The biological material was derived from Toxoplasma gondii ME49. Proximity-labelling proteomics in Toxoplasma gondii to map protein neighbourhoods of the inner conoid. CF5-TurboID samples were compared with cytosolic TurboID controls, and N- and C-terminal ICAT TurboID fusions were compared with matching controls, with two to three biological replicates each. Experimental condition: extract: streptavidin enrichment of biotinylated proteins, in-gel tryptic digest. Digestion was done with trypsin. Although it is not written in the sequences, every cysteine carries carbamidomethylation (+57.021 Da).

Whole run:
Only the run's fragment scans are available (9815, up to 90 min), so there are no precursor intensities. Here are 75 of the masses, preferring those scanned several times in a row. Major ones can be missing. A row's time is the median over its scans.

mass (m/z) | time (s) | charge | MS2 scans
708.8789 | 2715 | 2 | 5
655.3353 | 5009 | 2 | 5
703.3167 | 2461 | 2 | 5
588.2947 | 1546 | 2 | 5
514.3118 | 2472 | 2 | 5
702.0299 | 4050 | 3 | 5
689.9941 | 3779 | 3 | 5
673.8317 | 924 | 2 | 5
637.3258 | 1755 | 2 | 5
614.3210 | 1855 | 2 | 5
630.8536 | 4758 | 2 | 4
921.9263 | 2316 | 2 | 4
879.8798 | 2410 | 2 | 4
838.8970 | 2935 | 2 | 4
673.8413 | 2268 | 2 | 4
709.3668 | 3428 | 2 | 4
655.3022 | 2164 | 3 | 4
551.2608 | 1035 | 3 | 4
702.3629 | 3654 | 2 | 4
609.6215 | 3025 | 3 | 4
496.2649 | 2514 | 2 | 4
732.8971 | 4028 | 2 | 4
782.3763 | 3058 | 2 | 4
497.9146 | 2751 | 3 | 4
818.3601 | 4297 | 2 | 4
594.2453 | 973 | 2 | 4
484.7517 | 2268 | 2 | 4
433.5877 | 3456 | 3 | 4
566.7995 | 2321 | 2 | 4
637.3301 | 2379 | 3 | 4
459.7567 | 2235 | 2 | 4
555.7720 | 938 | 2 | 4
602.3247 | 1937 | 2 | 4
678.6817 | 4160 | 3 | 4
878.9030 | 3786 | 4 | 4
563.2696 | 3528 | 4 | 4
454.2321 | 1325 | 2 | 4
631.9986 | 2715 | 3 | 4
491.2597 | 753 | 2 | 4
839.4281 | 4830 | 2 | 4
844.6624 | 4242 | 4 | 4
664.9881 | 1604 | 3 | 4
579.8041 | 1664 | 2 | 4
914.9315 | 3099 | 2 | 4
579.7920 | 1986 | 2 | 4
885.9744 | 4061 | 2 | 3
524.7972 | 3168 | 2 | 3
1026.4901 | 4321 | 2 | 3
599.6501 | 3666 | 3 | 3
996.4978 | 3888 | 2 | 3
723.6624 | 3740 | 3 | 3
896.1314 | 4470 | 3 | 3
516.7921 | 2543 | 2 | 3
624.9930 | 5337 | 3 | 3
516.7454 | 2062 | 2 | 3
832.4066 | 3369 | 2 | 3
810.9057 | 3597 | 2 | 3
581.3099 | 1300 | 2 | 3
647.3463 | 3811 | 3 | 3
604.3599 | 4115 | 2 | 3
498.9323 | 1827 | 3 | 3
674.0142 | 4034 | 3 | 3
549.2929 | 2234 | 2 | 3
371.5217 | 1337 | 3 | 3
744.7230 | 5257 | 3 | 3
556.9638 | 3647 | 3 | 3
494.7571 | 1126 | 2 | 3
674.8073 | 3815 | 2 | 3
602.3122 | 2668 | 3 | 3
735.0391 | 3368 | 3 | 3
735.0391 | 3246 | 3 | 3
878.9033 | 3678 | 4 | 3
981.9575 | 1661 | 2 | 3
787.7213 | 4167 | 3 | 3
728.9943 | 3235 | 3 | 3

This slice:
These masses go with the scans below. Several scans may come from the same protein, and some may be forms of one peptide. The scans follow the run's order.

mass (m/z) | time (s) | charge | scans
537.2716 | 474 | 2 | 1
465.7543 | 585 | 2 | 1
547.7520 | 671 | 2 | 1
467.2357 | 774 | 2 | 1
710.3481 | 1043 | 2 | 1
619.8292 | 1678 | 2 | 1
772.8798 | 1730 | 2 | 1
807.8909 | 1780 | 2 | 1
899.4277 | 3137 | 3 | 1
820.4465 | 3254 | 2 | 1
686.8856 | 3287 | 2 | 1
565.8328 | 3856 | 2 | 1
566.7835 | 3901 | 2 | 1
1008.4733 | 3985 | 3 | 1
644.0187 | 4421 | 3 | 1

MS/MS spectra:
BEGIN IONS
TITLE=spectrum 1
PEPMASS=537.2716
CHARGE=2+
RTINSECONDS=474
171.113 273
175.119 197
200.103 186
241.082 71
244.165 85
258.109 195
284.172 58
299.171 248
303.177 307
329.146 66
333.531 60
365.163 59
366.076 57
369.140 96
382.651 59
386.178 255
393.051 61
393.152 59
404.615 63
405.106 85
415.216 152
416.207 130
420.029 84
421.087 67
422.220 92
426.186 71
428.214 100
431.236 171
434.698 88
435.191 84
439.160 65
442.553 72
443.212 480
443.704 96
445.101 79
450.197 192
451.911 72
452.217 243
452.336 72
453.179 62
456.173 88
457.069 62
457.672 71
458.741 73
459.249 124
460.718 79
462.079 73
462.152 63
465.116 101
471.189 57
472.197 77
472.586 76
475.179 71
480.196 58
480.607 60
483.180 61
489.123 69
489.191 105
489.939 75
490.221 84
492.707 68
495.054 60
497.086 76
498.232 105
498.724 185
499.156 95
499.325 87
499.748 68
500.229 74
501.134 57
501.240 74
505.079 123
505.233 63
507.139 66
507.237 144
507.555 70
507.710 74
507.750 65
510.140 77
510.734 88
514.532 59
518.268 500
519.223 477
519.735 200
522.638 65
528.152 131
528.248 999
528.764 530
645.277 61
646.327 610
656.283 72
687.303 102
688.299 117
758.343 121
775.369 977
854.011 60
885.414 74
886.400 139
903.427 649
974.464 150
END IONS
Assignment: VAQEQSQGAR
Certainty: near certain, 99%
Source protein: Uncharacterized protein (TGME49_280590, A0A125YM71)
Explained peaks:
175.119  y1+
303.177  y3+
431.236  y4+
518.268  y5+
646.327  y6+
775.369  y7+
903.427  y8+
452.217  y8++
974.464  y9+
171.113  b2+
299.171  b3+
428.214  b4+
501.240  y5-NH3+
758.343  y7-NH3+
885.414  y8-H2O+
886.400  y8-NH3+
443.212  y8-H2O++
443.704  y8-NH3++
200.103  int AQ
258.109  int QE
329.146  int AQE

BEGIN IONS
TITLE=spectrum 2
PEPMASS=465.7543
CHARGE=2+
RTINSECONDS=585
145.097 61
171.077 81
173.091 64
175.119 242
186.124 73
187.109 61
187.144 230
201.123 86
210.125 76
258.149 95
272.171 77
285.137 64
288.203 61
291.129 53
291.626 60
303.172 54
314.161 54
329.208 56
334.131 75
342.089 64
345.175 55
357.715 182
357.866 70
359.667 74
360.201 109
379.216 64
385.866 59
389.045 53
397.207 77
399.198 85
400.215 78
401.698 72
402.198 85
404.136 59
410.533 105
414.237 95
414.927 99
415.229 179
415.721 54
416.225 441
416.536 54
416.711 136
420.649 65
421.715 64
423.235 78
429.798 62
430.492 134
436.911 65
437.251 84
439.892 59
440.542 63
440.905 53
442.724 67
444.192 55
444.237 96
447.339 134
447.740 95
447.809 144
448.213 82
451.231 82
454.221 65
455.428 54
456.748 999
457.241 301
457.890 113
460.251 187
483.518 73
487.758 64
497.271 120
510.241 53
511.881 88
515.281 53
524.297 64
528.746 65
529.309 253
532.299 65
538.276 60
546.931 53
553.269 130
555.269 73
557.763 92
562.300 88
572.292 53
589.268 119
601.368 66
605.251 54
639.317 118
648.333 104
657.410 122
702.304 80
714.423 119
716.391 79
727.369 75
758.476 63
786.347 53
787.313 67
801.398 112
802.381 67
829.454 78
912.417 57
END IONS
Assignment: TN[Deamidated]GKLPSGR
Certainty: near certain, 99%
Source protein: Uncharacterized protein (TGME49_280590, A0A125YM71)
Explained peaks:
175.119  y1+
416.225  y4+
529.309  y5+
657.410  y6+
329.208  y6++
714.423  y7+
357.715  y7++
829.454  y8+
415.229  y8++
402.198  b4+
515.281  b5+
258.149  b5++
399.198  y4-NH3+
497.271  b5-H2O+
456.748  prec-H2O++
457.241  prec-NH3++
414.237  int N[Deamidated]GKL

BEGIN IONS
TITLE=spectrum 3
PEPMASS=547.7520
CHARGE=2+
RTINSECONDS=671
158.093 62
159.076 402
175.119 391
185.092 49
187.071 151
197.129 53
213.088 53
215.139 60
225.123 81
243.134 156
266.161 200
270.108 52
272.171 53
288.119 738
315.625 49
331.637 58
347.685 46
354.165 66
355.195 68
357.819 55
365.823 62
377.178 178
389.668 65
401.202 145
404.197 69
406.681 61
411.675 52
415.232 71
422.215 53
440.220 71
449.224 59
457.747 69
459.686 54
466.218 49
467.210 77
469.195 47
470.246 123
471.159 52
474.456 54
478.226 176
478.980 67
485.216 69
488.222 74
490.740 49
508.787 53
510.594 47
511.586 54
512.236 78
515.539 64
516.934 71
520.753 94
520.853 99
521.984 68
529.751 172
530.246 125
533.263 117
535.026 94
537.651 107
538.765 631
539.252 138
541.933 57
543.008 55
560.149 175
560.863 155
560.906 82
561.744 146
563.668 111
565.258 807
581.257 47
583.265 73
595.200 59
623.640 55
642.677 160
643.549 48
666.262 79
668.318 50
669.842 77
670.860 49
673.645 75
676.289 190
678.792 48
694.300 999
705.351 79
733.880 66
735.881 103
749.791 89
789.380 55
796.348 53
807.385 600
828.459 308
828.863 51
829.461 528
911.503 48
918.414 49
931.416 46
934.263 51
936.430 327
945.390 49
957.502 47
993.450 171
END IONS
Assignment: TGELESTSDR
Certainty: near certain, 99%
Source protein: Uncharacterized protein (TGME49_280590, A0A125YM71)
Explained peaks:
175.119  y1+
377.178  y3+
478.226  y4+
565.258  y5+
694.300  y6+
807.385  y7+
404.197  y7++
936.430  y8+
993.450  y9+
159.076  b2+
288.119  b3+
401.202  b4+
530.246  b5+
158.093  y1-NH3+
676.289  y6-H2O+
789.380  y7-H2O+
918.414  y8-H2O+
488.222  y9-H2O++
270.108  b3-H2O+
512.236  b5-H2O+
187.071  int GE
215.139  int EL-CO
225.123  int EL-H2O
243.134  int EL

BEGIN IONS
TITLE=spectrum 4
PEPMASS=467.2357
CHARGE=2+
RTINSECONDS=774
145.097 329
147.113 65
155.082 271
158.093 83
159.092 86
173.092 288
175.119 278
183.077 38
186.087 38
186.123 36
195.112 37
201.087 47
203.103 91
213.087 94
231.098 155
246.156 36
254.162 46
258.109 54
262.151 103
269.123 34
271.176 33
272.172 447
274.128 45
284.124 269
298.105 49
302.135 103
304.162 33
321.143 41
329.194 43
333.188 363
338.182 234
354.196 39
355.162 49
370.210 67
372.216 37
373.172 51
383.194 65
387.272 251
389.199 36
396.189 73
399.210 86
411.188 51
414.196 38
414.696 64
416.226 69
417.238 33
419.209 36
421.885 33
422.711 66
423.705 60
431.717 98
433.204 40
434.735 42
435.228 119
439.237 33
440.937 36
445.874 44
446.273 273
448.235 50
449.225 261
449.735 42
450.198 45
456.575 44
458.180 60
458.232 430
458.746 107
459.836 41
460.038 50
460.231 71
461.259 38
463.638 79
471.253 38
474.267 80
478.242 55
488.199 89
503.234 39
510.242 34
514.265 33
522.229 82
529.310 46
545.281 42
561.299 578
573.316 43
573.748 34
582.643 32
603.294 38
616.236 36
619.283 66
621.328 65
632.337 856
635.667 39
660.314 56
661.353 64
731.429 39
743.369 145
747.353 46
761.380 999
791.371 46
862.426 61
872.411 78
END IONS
Assignment: ATEADLASR
Certainty: near certain, 99%
Source protein: Uncharacterized protein (TGME49_280590, A0A125YM71)
Explained peaks:
175.119  y1+
262.151  y2+
333.188  y3+
446.273  y4+
561.299  y5+
632.337  y6+
761.380  y7+
862.426  y8+
431.717  y8++
173.092  b2+
302.135  b3+
373.172  b4+
488.199  b5+
158.093  y1-NH3+
743.369  y7-H2O+
422.711  y8-H2O++
155.082  b2-H2O+
284.124  b3-H2O+
355.162  b4-H2O+
145.097  a2+
458.232  prec-H2O++
183.077  int EA-H2O
201.087  int EA
203.103  int TE-CO
213.087  int TE-H2O
231.098  int TE

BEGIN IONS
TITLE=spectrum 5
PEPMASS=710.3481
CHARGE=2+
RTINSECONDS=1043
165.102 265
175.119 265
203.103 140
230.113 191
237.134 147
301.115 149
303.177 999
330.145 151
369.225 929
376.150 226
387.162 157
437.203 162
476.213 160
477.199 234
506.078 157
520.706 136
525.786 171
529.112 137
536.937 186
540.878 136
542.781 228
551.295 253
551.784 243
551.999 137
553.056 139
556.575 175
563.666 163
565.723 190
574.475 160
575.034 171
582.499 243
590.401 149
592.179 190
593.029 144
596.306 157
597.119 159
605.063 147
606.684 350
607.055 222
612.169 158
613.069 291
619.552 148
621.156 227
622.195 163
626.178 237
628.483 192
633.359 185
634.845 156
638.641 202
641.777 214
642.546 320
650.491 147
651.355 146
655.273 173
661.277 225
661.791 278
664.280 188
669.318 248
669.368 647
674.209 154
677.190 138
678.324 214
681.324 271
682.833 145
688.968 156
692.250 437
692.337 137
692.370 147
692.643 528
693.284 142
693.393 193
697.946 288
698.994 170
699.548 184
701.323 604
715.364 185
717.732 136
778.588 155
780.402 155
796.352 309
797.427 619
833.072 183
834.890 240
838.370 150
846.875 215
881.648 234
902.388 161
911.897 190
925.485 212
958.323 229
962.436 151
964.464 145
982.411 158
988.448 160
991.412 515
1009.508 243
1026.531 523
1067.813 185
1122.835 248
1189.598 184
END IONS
Assignment: ETYTQQGAATPPR
Certainty: near certain, 99%
Source protein: Uncharacterized protein (TGME49_280590, A0A125YM71)
Explained peaks:
175.119  y1+
369.225  y3+
669.368  y7+
797.427  y8+
925.485  y9+
1026.531  y10+
1189.598  y11+
651.355  y7-H2O+
780.402  y8-NH3+
1009.508  y10-NH3+
376.150  b3-H2O+
477.199  b4-H2O+
203.103  a2+

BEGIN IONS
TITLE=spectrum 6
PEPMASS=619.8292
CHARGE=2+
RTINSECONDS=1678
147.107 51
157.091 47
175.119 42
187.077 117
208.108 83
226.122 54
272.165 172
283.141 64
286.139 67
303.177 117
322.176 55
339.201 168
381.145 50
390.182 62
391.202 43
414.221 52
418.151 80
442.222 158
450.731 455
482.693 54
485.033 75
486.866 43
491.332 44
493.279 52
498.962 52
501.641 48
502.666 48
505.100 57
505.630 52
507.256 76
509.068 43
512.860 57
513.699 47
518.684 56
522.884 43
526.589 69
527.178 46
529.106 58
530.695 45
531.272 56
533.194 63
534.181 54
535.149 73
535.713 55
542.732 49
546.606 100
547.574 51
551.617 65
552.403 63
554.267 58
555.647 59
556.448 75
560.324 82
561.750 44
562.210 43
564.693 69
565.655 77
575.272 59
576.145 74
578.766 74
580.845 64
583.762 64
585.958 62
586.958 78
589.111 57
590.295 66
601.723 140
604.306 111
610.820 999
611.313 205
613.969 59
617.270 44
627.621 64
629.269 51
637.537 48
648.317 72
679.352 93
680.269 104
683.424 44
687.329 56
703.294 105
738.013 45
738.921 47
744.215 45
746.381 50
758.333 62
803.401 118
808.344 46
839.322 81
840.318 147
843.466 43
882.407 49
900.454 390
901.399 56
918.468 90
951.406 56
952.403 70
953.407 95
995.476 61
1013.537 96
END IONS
Assignment: QPLPGQSLDAGR
Certainty: near certain, 99%
Source protein: Uncharacterized protein (TGME49_280590, A0A125YM71)
Explained peaks:
175.119  y1+
303.177  y3+
746.381  y7+
803.401  y8+
900.454  y9+
450.731  y9++
1013.537  y10+
226.122  b2+
339.201  b3+
493.279  b5+
442.222  y9-NH3++
208.108  b2-H2O+
322.176  b3-NH3+
604.306  b6-NH3+
918.468  b9-H2O+
610.820  prec-H2O++
611.313  prec-NH3++
283.141  int PGQ

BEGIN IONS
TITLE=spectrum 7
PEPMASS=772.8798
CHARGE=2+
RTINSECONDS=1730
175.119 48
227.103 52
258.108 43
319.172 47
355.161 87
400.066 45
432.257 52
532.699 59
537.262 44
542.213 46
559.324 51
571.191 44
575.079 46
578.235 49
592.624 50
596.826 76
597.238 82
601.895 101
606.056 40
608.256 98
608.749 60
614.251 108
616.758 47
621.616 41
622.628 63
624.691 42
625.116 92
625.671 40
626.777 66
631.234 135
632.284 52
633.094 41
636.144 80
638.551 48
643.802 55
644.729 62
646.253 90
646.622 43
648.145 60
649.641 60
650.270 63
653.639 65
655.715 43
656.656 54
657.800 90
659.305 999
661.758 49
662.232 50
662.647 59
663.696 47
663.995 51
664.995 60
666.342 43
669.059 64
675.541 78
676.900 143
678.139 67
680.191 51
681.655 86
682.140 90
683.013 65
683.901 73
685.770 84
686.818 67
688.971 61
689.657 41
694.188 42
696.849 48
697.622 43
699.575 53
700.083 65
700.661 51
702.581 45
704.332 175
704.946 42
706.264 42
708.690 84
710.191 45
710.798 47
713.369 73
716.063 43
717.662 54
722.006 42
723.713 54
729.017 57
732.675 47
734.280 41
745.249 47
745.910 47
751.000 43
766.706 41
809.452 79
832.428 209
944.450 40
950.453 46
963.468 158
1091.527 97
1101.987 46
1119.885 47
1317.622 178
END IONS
Assignment: AGVPEQMQGSQLSGR
Certainty: near certain, 99%
Source protein: Uncharacterized protein (TGME49_280590, A0A125YM71)
Explained peaks:
175.119  y1+
319.172  y3+
432.257  y4+
832.428  y8+
963.468  y9+
1091.527  y10+
1317.622  y12+
537.262  y10-H2O++
355.161  int PEQ

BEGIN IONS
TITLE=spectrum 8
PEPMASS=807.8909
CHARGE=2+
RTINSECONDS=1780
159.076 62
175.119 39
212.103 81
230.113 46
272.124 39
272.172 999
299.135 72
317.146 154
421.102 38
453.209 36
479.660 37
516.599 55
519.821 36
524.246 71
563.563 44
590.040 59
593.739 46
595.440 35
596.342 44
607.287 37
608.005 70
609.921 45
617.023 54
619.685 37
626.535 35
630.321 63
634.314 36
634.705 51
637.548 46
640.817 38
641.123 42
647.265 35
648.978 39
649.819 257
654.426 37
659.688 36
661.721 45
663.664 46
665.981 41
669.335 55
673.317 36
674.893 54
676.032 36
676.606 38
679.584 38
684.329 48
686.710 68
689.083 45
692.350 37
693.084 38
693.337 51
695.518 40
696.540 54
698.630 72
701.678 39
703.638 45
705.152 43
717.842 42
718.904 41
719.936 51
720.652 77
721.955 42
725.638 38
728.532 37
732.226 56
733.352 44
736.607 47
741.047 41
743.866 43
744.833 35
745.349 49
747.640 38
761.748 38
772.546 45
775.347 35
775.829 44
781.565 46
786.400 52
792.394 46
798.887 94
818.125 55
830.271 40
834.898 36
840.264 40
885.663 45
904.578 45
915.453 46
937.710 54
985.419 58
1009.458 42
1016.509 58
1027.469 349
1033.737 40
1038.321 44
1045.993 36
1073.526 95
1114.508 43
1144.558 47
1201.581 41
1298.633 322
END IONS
Assignment: ASASPGAGTGLDGSVDPR
Certainty: near certain, 99%
Source protein: Uncharacterized protein (TGME49_280590, A0A125YM71)
Explained peaks:
175.119  y1+
272.172  y2+
630.321  y6+
745.349  y7+
915.453  y9+
1016.509  y10+
1073.526  y11+
1144.558  y12+
1201.581  y13+
1298.633  y14+
649.819  y14++
693.337  y15++
159.076  b2+
230.113  b3+
317.146  b4+
640.817  y14-H2O++
684.329  y15-H2O++
212.103  b3-H2O+
299.135  b4-H2O+
453.209  b6-H2O+
524.246  b7-H2O+
798.887  prec-H2O++

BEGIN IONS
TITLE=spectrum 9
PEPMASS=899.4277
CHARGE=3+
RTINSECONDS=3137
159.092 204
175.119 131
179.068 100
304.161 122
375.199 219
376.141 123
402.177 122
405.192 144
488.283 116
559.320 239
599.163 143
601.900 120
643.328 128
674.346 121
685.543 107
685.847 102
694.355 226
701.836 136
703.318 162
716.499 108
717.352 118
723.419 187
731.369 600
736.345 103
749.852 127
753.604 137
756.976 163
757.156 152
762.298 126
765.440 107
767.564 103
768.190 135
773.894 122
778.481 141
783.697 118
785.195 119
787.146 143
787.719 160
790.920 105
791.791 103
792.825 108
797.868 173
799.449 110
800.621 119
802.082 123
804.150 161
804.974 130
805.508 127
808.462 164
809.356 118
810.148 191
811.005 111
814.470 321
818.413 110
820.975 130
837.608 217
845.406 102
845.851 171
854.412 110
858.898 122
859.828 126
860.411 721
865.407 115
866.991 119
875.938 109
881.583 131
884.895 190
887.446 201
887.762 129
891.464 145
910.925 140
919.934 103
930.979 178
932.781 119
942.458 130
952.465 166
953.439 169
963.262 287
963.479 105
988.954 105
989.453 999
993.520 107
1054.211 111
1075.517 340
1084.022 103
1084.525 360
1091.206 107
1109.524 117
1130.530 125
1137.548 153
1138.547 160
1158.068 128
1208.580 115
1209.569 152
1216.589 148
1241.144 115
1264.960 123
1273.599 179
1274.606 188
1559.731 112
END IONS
Assignment: GASWQSLQHAAAGGTGNLEEGDALAER
Certainty: near certain, 99%
Source protein: Uncharacterized protein (TGME49_280590, A0A125YM71)
Explained peaks:
175.119  y1+
304.161  y2+
375.199  y3+
488.283  y4+
559.320  y5+
674.346  y6+
731.369  y7+
860.411  y8+
989.453  y9+
1216.589  y11+
1273.599  y12+
1559.731  y16+
919.934  y19++
1084.022  y22++
402.177  b4+
1137.548  b11+
1208.580  b12+
797.868  b17++
854.412  b18++
1084.525  y10-H2O+
910.925  y19-H2O++
1075.517  y22-NH3++
845.406  b18-H2O++
159.092  immonium W
1138.547  b11+ isotope
1274.606  y12+ isotope

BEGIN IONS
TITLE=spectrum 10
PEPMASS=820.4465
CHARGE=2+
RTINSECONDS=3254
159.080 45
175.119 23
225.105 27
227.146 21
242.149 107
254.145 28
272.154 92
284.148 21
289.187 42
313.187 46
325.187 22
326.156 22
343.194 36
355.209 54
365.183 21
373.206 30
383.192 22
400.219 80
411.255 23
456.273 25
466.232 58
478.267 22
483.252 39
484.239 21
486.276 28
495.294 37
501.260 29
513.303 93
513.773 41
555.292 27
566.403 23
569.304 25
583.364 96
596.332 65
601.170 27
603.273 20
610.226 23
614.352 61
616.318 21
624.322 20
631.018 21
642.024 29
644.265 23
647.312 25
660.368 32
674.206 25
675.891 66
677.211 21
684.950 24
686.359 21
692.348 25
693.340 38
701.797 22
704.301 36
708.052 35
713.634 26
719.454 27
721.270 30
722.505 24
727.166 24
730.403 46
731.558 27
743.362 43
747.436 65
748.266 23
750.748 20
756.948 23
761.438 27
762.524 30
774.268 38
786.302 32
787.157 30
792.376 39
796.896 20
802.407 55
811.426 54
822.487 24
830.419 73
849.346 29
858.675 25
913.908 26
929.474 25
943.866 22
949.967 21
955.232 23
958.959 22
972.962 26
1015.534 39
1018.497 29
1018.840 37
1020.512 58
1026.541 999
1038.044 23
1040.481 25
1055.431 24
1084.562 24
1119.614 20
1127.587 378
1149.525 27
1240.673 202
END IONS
Assignment: SALQLTPVSCPPLTR
Certainty: near certain, 99%
Source protein: Uncharacterized protein (TGME49_280590, A0A125YM71)
Explained peaks:
175.119  y1+
830.419  y7+
1026.541  y9+
513.773  y9++
1127.587  y10+
1240.673  y11+
400.219  b4+
513.303  b5+
614.352  b6+
555.292  y10-H2O++
383.192  b4-NH3+
495.294  b5-H2O+
242.149  int LQ
313.187  int ALQ

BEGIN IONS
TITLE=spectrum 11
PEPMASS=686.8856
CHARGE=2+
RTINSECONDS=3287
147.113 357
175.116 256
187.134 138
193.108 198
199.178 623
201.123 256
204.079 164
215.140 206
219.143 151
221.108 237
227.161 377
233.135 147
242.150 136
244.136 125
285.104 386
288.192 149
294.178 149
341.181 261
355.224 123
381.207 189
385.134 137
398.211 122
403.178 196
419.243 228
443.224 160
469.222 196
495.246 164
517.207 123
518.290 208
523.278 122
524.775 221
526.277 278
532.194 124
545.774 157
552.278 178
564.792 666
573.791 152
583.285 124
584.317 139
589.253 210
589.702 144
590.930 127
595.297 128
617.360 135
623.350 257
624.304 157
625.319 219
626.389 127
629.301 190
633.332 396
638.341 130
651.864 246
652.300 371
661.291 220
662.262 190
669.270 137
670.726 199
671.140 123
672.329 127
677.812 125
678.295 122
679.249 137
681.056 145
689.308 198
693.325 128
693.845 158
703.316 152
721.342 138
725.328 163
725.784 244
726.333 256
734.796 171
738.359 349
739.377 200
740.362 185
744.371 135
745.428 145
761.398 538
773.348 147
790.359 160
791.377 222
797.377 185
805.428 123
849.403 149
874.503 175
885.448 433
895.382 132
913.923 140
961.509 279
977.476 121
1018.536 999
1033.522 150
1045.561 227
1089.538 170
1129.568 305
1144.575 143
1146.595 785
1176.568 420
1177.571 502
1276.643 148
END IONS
Assignment: LIQGSLQDVMIR
Certainty: near certain, 99%
Source protein: Uncharacterized protein (TGME49_231410, A0A125YYF7)
Explained peaks:
175.116  y1+
419.243  y3+
633.332  y5+
761.398  y6+
381.207  y6++
961.509  y8+
1018.536  y9+
1146.595  y10+
573.791  y10++
744.371  y6-NH3+
1129.568  y10-NH3+
564.792  y10-H2O++
199.178  a2+
Likely also present: HM[Oxidation]LAGYTKEDGTFVSGFFDKNSFK, 4+, precursor 686.33. Ions: y1+ 147.113, b2+ 285.104, b4+ 469.222, y5+ 623.350, b6+ 689.308, b7+ 790.359, y7+ 885.448, y9+ 1089.538, y10+ 1176.568

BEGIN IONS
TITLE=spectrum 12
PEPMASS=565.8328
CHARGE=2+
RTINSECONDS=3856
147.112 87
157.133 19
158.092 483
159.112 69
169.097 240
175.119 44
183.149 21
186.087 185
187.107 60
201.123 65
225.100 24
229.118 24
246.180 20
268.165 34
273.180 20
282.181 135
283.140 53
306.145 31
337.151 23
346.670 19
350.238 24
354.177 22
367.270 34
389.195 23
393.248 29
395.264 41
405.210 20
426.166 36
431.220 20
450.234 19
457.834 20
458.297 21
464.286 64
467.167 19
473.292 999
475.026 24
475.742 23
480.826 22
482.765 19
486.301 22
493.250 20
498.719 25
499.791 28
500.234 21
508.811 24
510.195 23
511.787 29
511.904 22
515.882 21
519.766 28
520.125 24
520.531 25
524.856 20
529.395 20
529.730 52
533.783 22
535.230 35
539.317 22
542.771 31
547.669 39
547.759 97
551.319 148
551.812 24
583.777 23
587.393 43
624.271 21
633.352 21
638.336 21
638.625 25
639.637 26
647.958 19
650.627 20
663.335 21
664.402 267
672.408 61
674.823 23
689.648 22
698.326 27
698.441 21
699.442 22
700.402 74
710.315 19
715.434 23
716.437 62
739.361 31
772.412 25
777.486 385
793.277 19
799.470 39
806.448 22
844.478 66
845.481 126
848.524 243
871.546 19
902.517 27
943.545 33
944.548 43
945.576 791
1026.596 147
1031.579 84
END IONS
Assignment: NAPALLSAFVK
Certainty: near certain, 99%
Source protein: Uncharacterized protein (TGME49_280590, A0A125YM71)
Explained peaks:
147.112  y1+
246.180  y2+
393.248  y3+
464.286  y4+
551.319  y5+
664.402  y6+
777.486  y7+
848.524  y8+
945.576  y9+
473.292  y9++
508.811  y10++
186.087  b2+
283.140  b3+
354.177  b4+
337.151  b4-NH3+
450.234  b5-NH3+
158.092  a2+
169.097  int AP
201.123  int LS
282.181  int PAL
306.145  int SAF
395.264  int PALL
405.210  int SAFV

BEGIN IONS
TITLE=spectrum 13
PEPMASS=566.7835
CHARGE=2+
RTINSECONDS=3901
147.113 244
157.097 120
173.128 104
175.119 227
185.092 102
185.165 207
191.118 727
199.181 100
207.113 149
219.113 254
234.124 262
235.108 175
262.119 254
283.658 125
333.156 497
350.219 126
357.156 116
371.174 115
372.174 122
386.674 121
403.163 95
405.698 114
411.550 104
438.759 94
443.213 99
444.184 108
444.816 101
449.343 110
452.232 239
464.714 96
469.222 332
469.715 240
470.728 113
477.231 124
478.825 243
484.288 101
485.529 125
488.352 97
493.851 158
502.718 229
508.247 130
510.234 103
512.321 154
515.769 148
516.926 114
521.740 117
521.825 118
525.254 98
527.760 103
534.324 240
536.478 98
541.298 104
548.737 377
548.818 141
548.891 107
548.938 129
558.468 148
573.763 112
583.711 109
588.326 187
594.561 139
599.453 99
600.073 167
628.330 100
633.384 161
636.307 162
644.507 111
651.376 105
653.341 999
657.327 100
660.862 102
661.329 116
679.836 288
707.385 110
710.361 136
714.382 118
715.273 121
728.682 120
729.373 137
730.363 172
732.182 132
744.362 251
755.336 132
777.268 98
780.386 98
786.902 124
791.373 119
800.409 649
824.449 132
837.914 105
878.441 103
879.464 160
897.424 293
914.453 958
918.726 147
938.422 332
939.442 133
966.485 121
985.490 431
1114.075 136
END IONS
Assignment: FANFSPFFR
Certainty: near certain, 99%
Source protein: Uncharacterized protein (TGME49_280590, A0A125YM71)
Explained peaks:
175.119  y1+
283.658  y4++
653.341  y5+
800.409  y6+
914.453  y7+
985.490  y8+
219.113  b2+
333.156  b3+
452.232  y3-NH3+
897.424  y7-NH3+
191.118  a2+

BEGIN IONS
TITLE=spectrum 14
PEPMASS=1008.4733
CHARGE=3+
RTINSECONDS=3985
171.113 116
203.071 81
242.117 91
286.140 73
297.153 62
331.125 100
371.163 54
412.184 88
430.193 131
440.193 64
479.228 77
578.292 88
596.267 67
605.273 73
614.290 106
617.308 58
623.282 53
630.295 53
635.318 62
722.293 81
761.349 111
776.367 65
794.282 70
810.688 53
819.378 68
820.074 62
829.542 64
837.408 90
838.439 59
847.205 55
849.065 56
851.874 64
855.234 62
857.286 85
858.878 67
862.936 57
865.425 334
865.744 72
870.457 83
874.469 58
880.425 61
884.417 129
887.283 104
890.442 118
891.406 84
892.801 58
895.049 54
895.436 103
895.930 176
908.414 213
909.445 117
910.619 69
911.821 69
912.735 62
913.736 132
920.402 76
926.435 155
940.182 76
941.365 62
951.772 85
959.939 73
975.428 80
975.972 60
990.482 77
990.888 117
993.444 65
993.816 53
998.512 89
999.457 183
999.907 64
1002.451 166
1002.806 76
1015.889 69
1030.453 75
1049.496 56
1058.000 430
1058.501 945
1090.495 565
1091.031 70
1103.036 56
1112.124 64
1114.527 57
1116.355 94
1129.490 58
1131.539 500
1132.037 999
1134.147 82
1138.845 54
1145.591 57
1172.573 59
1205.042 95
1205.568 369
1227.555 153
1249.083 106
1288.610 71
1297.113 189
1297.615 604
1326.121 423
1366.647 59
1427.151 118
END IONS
Assignment: AVDSGPSFFVPESNTLFHPGCSPTSAASR with an M+1 precursor
Certainty: very likely, 90%
Source protein: Uncharacterized protein (TGME49_280590, A0A125YM71)
Explained peaks:
993.444  y10+
1090.495  y11+
1227.555  y12+
959.939  y18++
1058.000  y20++
1131.539  y21++
1297.113  y24++
171.113  b2+
286.140  b3+
430.193  b5+
761.349  b8+
908.414  b9+
975.428  y10-H2O+
605.273  y12-H2O++
999.457  y19-H2O++
1049.496  y20-NH3++
1288.610  y24-NH3++
412.184  b5-H2O+
596.267  b7-H2O+
880.425  a9+
331.125  int ESN
479.228  int PSFF
1058.501  y20++ isotope
1132.037  y21++ isotope
1297.615  y24++ isotope

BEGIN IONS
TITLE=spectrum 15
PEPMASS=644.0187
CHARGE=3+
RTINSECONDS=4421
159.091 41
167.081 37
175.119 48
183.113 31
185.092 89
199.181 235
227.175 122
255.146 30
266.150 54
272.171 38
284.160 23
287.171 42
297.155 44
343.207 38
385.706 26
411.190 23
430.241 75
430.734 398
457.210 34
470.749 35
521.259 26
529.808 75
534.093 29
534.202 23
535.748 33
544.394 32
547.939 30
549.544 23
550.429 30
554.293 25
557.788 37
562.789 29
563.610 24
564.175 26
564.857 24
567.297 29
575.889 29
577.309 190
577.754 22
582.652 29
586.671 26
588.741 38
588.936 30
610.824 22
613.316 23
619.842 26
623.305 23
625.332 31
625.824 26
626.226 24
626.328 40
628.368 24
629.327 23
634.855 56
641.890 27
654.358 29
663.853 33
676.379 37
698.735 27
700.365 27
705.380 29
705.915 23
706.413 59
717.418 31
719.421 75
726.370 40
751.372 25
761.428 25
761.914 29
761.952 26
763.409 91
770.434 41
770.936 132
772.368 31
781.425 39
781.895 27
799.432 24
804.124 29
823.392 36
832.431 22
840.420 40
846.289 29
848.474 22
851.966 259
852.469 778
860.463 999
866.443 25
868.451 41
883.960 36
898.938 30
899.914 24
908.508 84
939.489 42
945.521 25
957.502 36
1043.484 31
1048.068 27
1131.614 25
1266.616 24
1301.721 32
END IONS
Assignment: GASVNSLAVSAIPSVFSAPR
Certainty: near certain, 99%
Source protein: Formate-nitrite transporter 1 (TGME49_209800, A0A125YSC7)
Explained peaks:
175.119  y1+
272.171  y2+
343.207  y3+
430.241  y4+
577.309  y5+
676.379  y6+
763.409  y7+
860.463  y8+
430.734  y8++
1131.614  y11+
1301.721  y13+
629.327  b7+
700.365  b8+
799.432  b9+
957.502  b11+
255.146  y2-NH3+
297.155  b4-H2O+
781.425  b9-H2O+
868.451  b10-H2O+
939.489  b11-H2O+
266.150  int PSV-H2O
284.160  int PSV

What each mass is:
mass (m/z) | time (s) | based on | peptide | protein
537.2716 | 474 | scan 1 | VAQEQSQGAR | Uncharacterized protein (A0A125YM71)
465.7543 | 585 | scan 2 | TN[Deamidated]GKLPSGR | Uncharacterized protein (A0A125YM71)
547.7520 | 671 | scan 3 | TGELESTSDR | Uncharacterized protein (A0A125YM71)
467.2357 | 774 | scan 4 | ATEADLASR | Uncharacterized protein (A0A125YM71)
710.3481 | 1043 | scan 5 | ETYTQQGAATPPR | Uncharacterized protein (A0A125YM71)
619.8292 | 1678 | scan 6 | QPLPGQSLDAGR | Uncharacterized protein (A0A125YM71)
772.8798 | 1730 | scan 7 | AGVPEQMQGSQLSGR | Uncharacterized protein (A0A125YM71)
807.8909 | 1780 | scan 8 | ASASPGAGTGLDGSVDPR | Uncharacterized protein (A0A125YM71)
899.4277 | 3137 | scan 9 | GASWQSLQHAAAGGTGNLEEGDALAER | Uncharacterized protein (A0A125YM71)
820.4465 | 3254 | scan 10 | SALQLTPVSCPPLTR | Uncharacterized protein (A0A125YM71)
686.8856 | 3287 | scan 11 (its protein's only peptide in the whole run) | LIQGSLQDVMIR | Uncharacterized protein (A0A125YYF7) (rests on one peptide)
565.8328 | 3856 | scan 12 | NAPALLSAFVK | Uncharacterized protein (A0A125YM71)
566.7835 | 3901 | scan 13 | FANFSPFFR | Uncharacterized protein (A0A125YM71)
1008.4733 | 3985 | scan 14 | AVDSGPSFFVPESNTLFHPGCSPTSAASR with an M+1 precursor | Uncharacterized protein (A0A125YM71)
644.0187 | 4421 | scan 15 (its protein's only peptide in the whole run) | GASVNSLAVSAIPSVFSAPR | TGME49_209800 (rests on one peptide)

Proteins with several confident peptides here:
- Scans 1, 2, 3, 4, 5, 6, 7, 8, 9, 10, 12, 13 and 14: 13 peptides of Uncharacterized protein (TGME49_280590, A0A125YM71). These scans cover residues 447-458, 548-560, 645-662, 814-828, 831-859, 1089-1097, 1114-1122, 1365-1374, 1553-1562, 1746-1760, 1770-1780, 2344-2370 and 2489-2497 of its 2806 residues.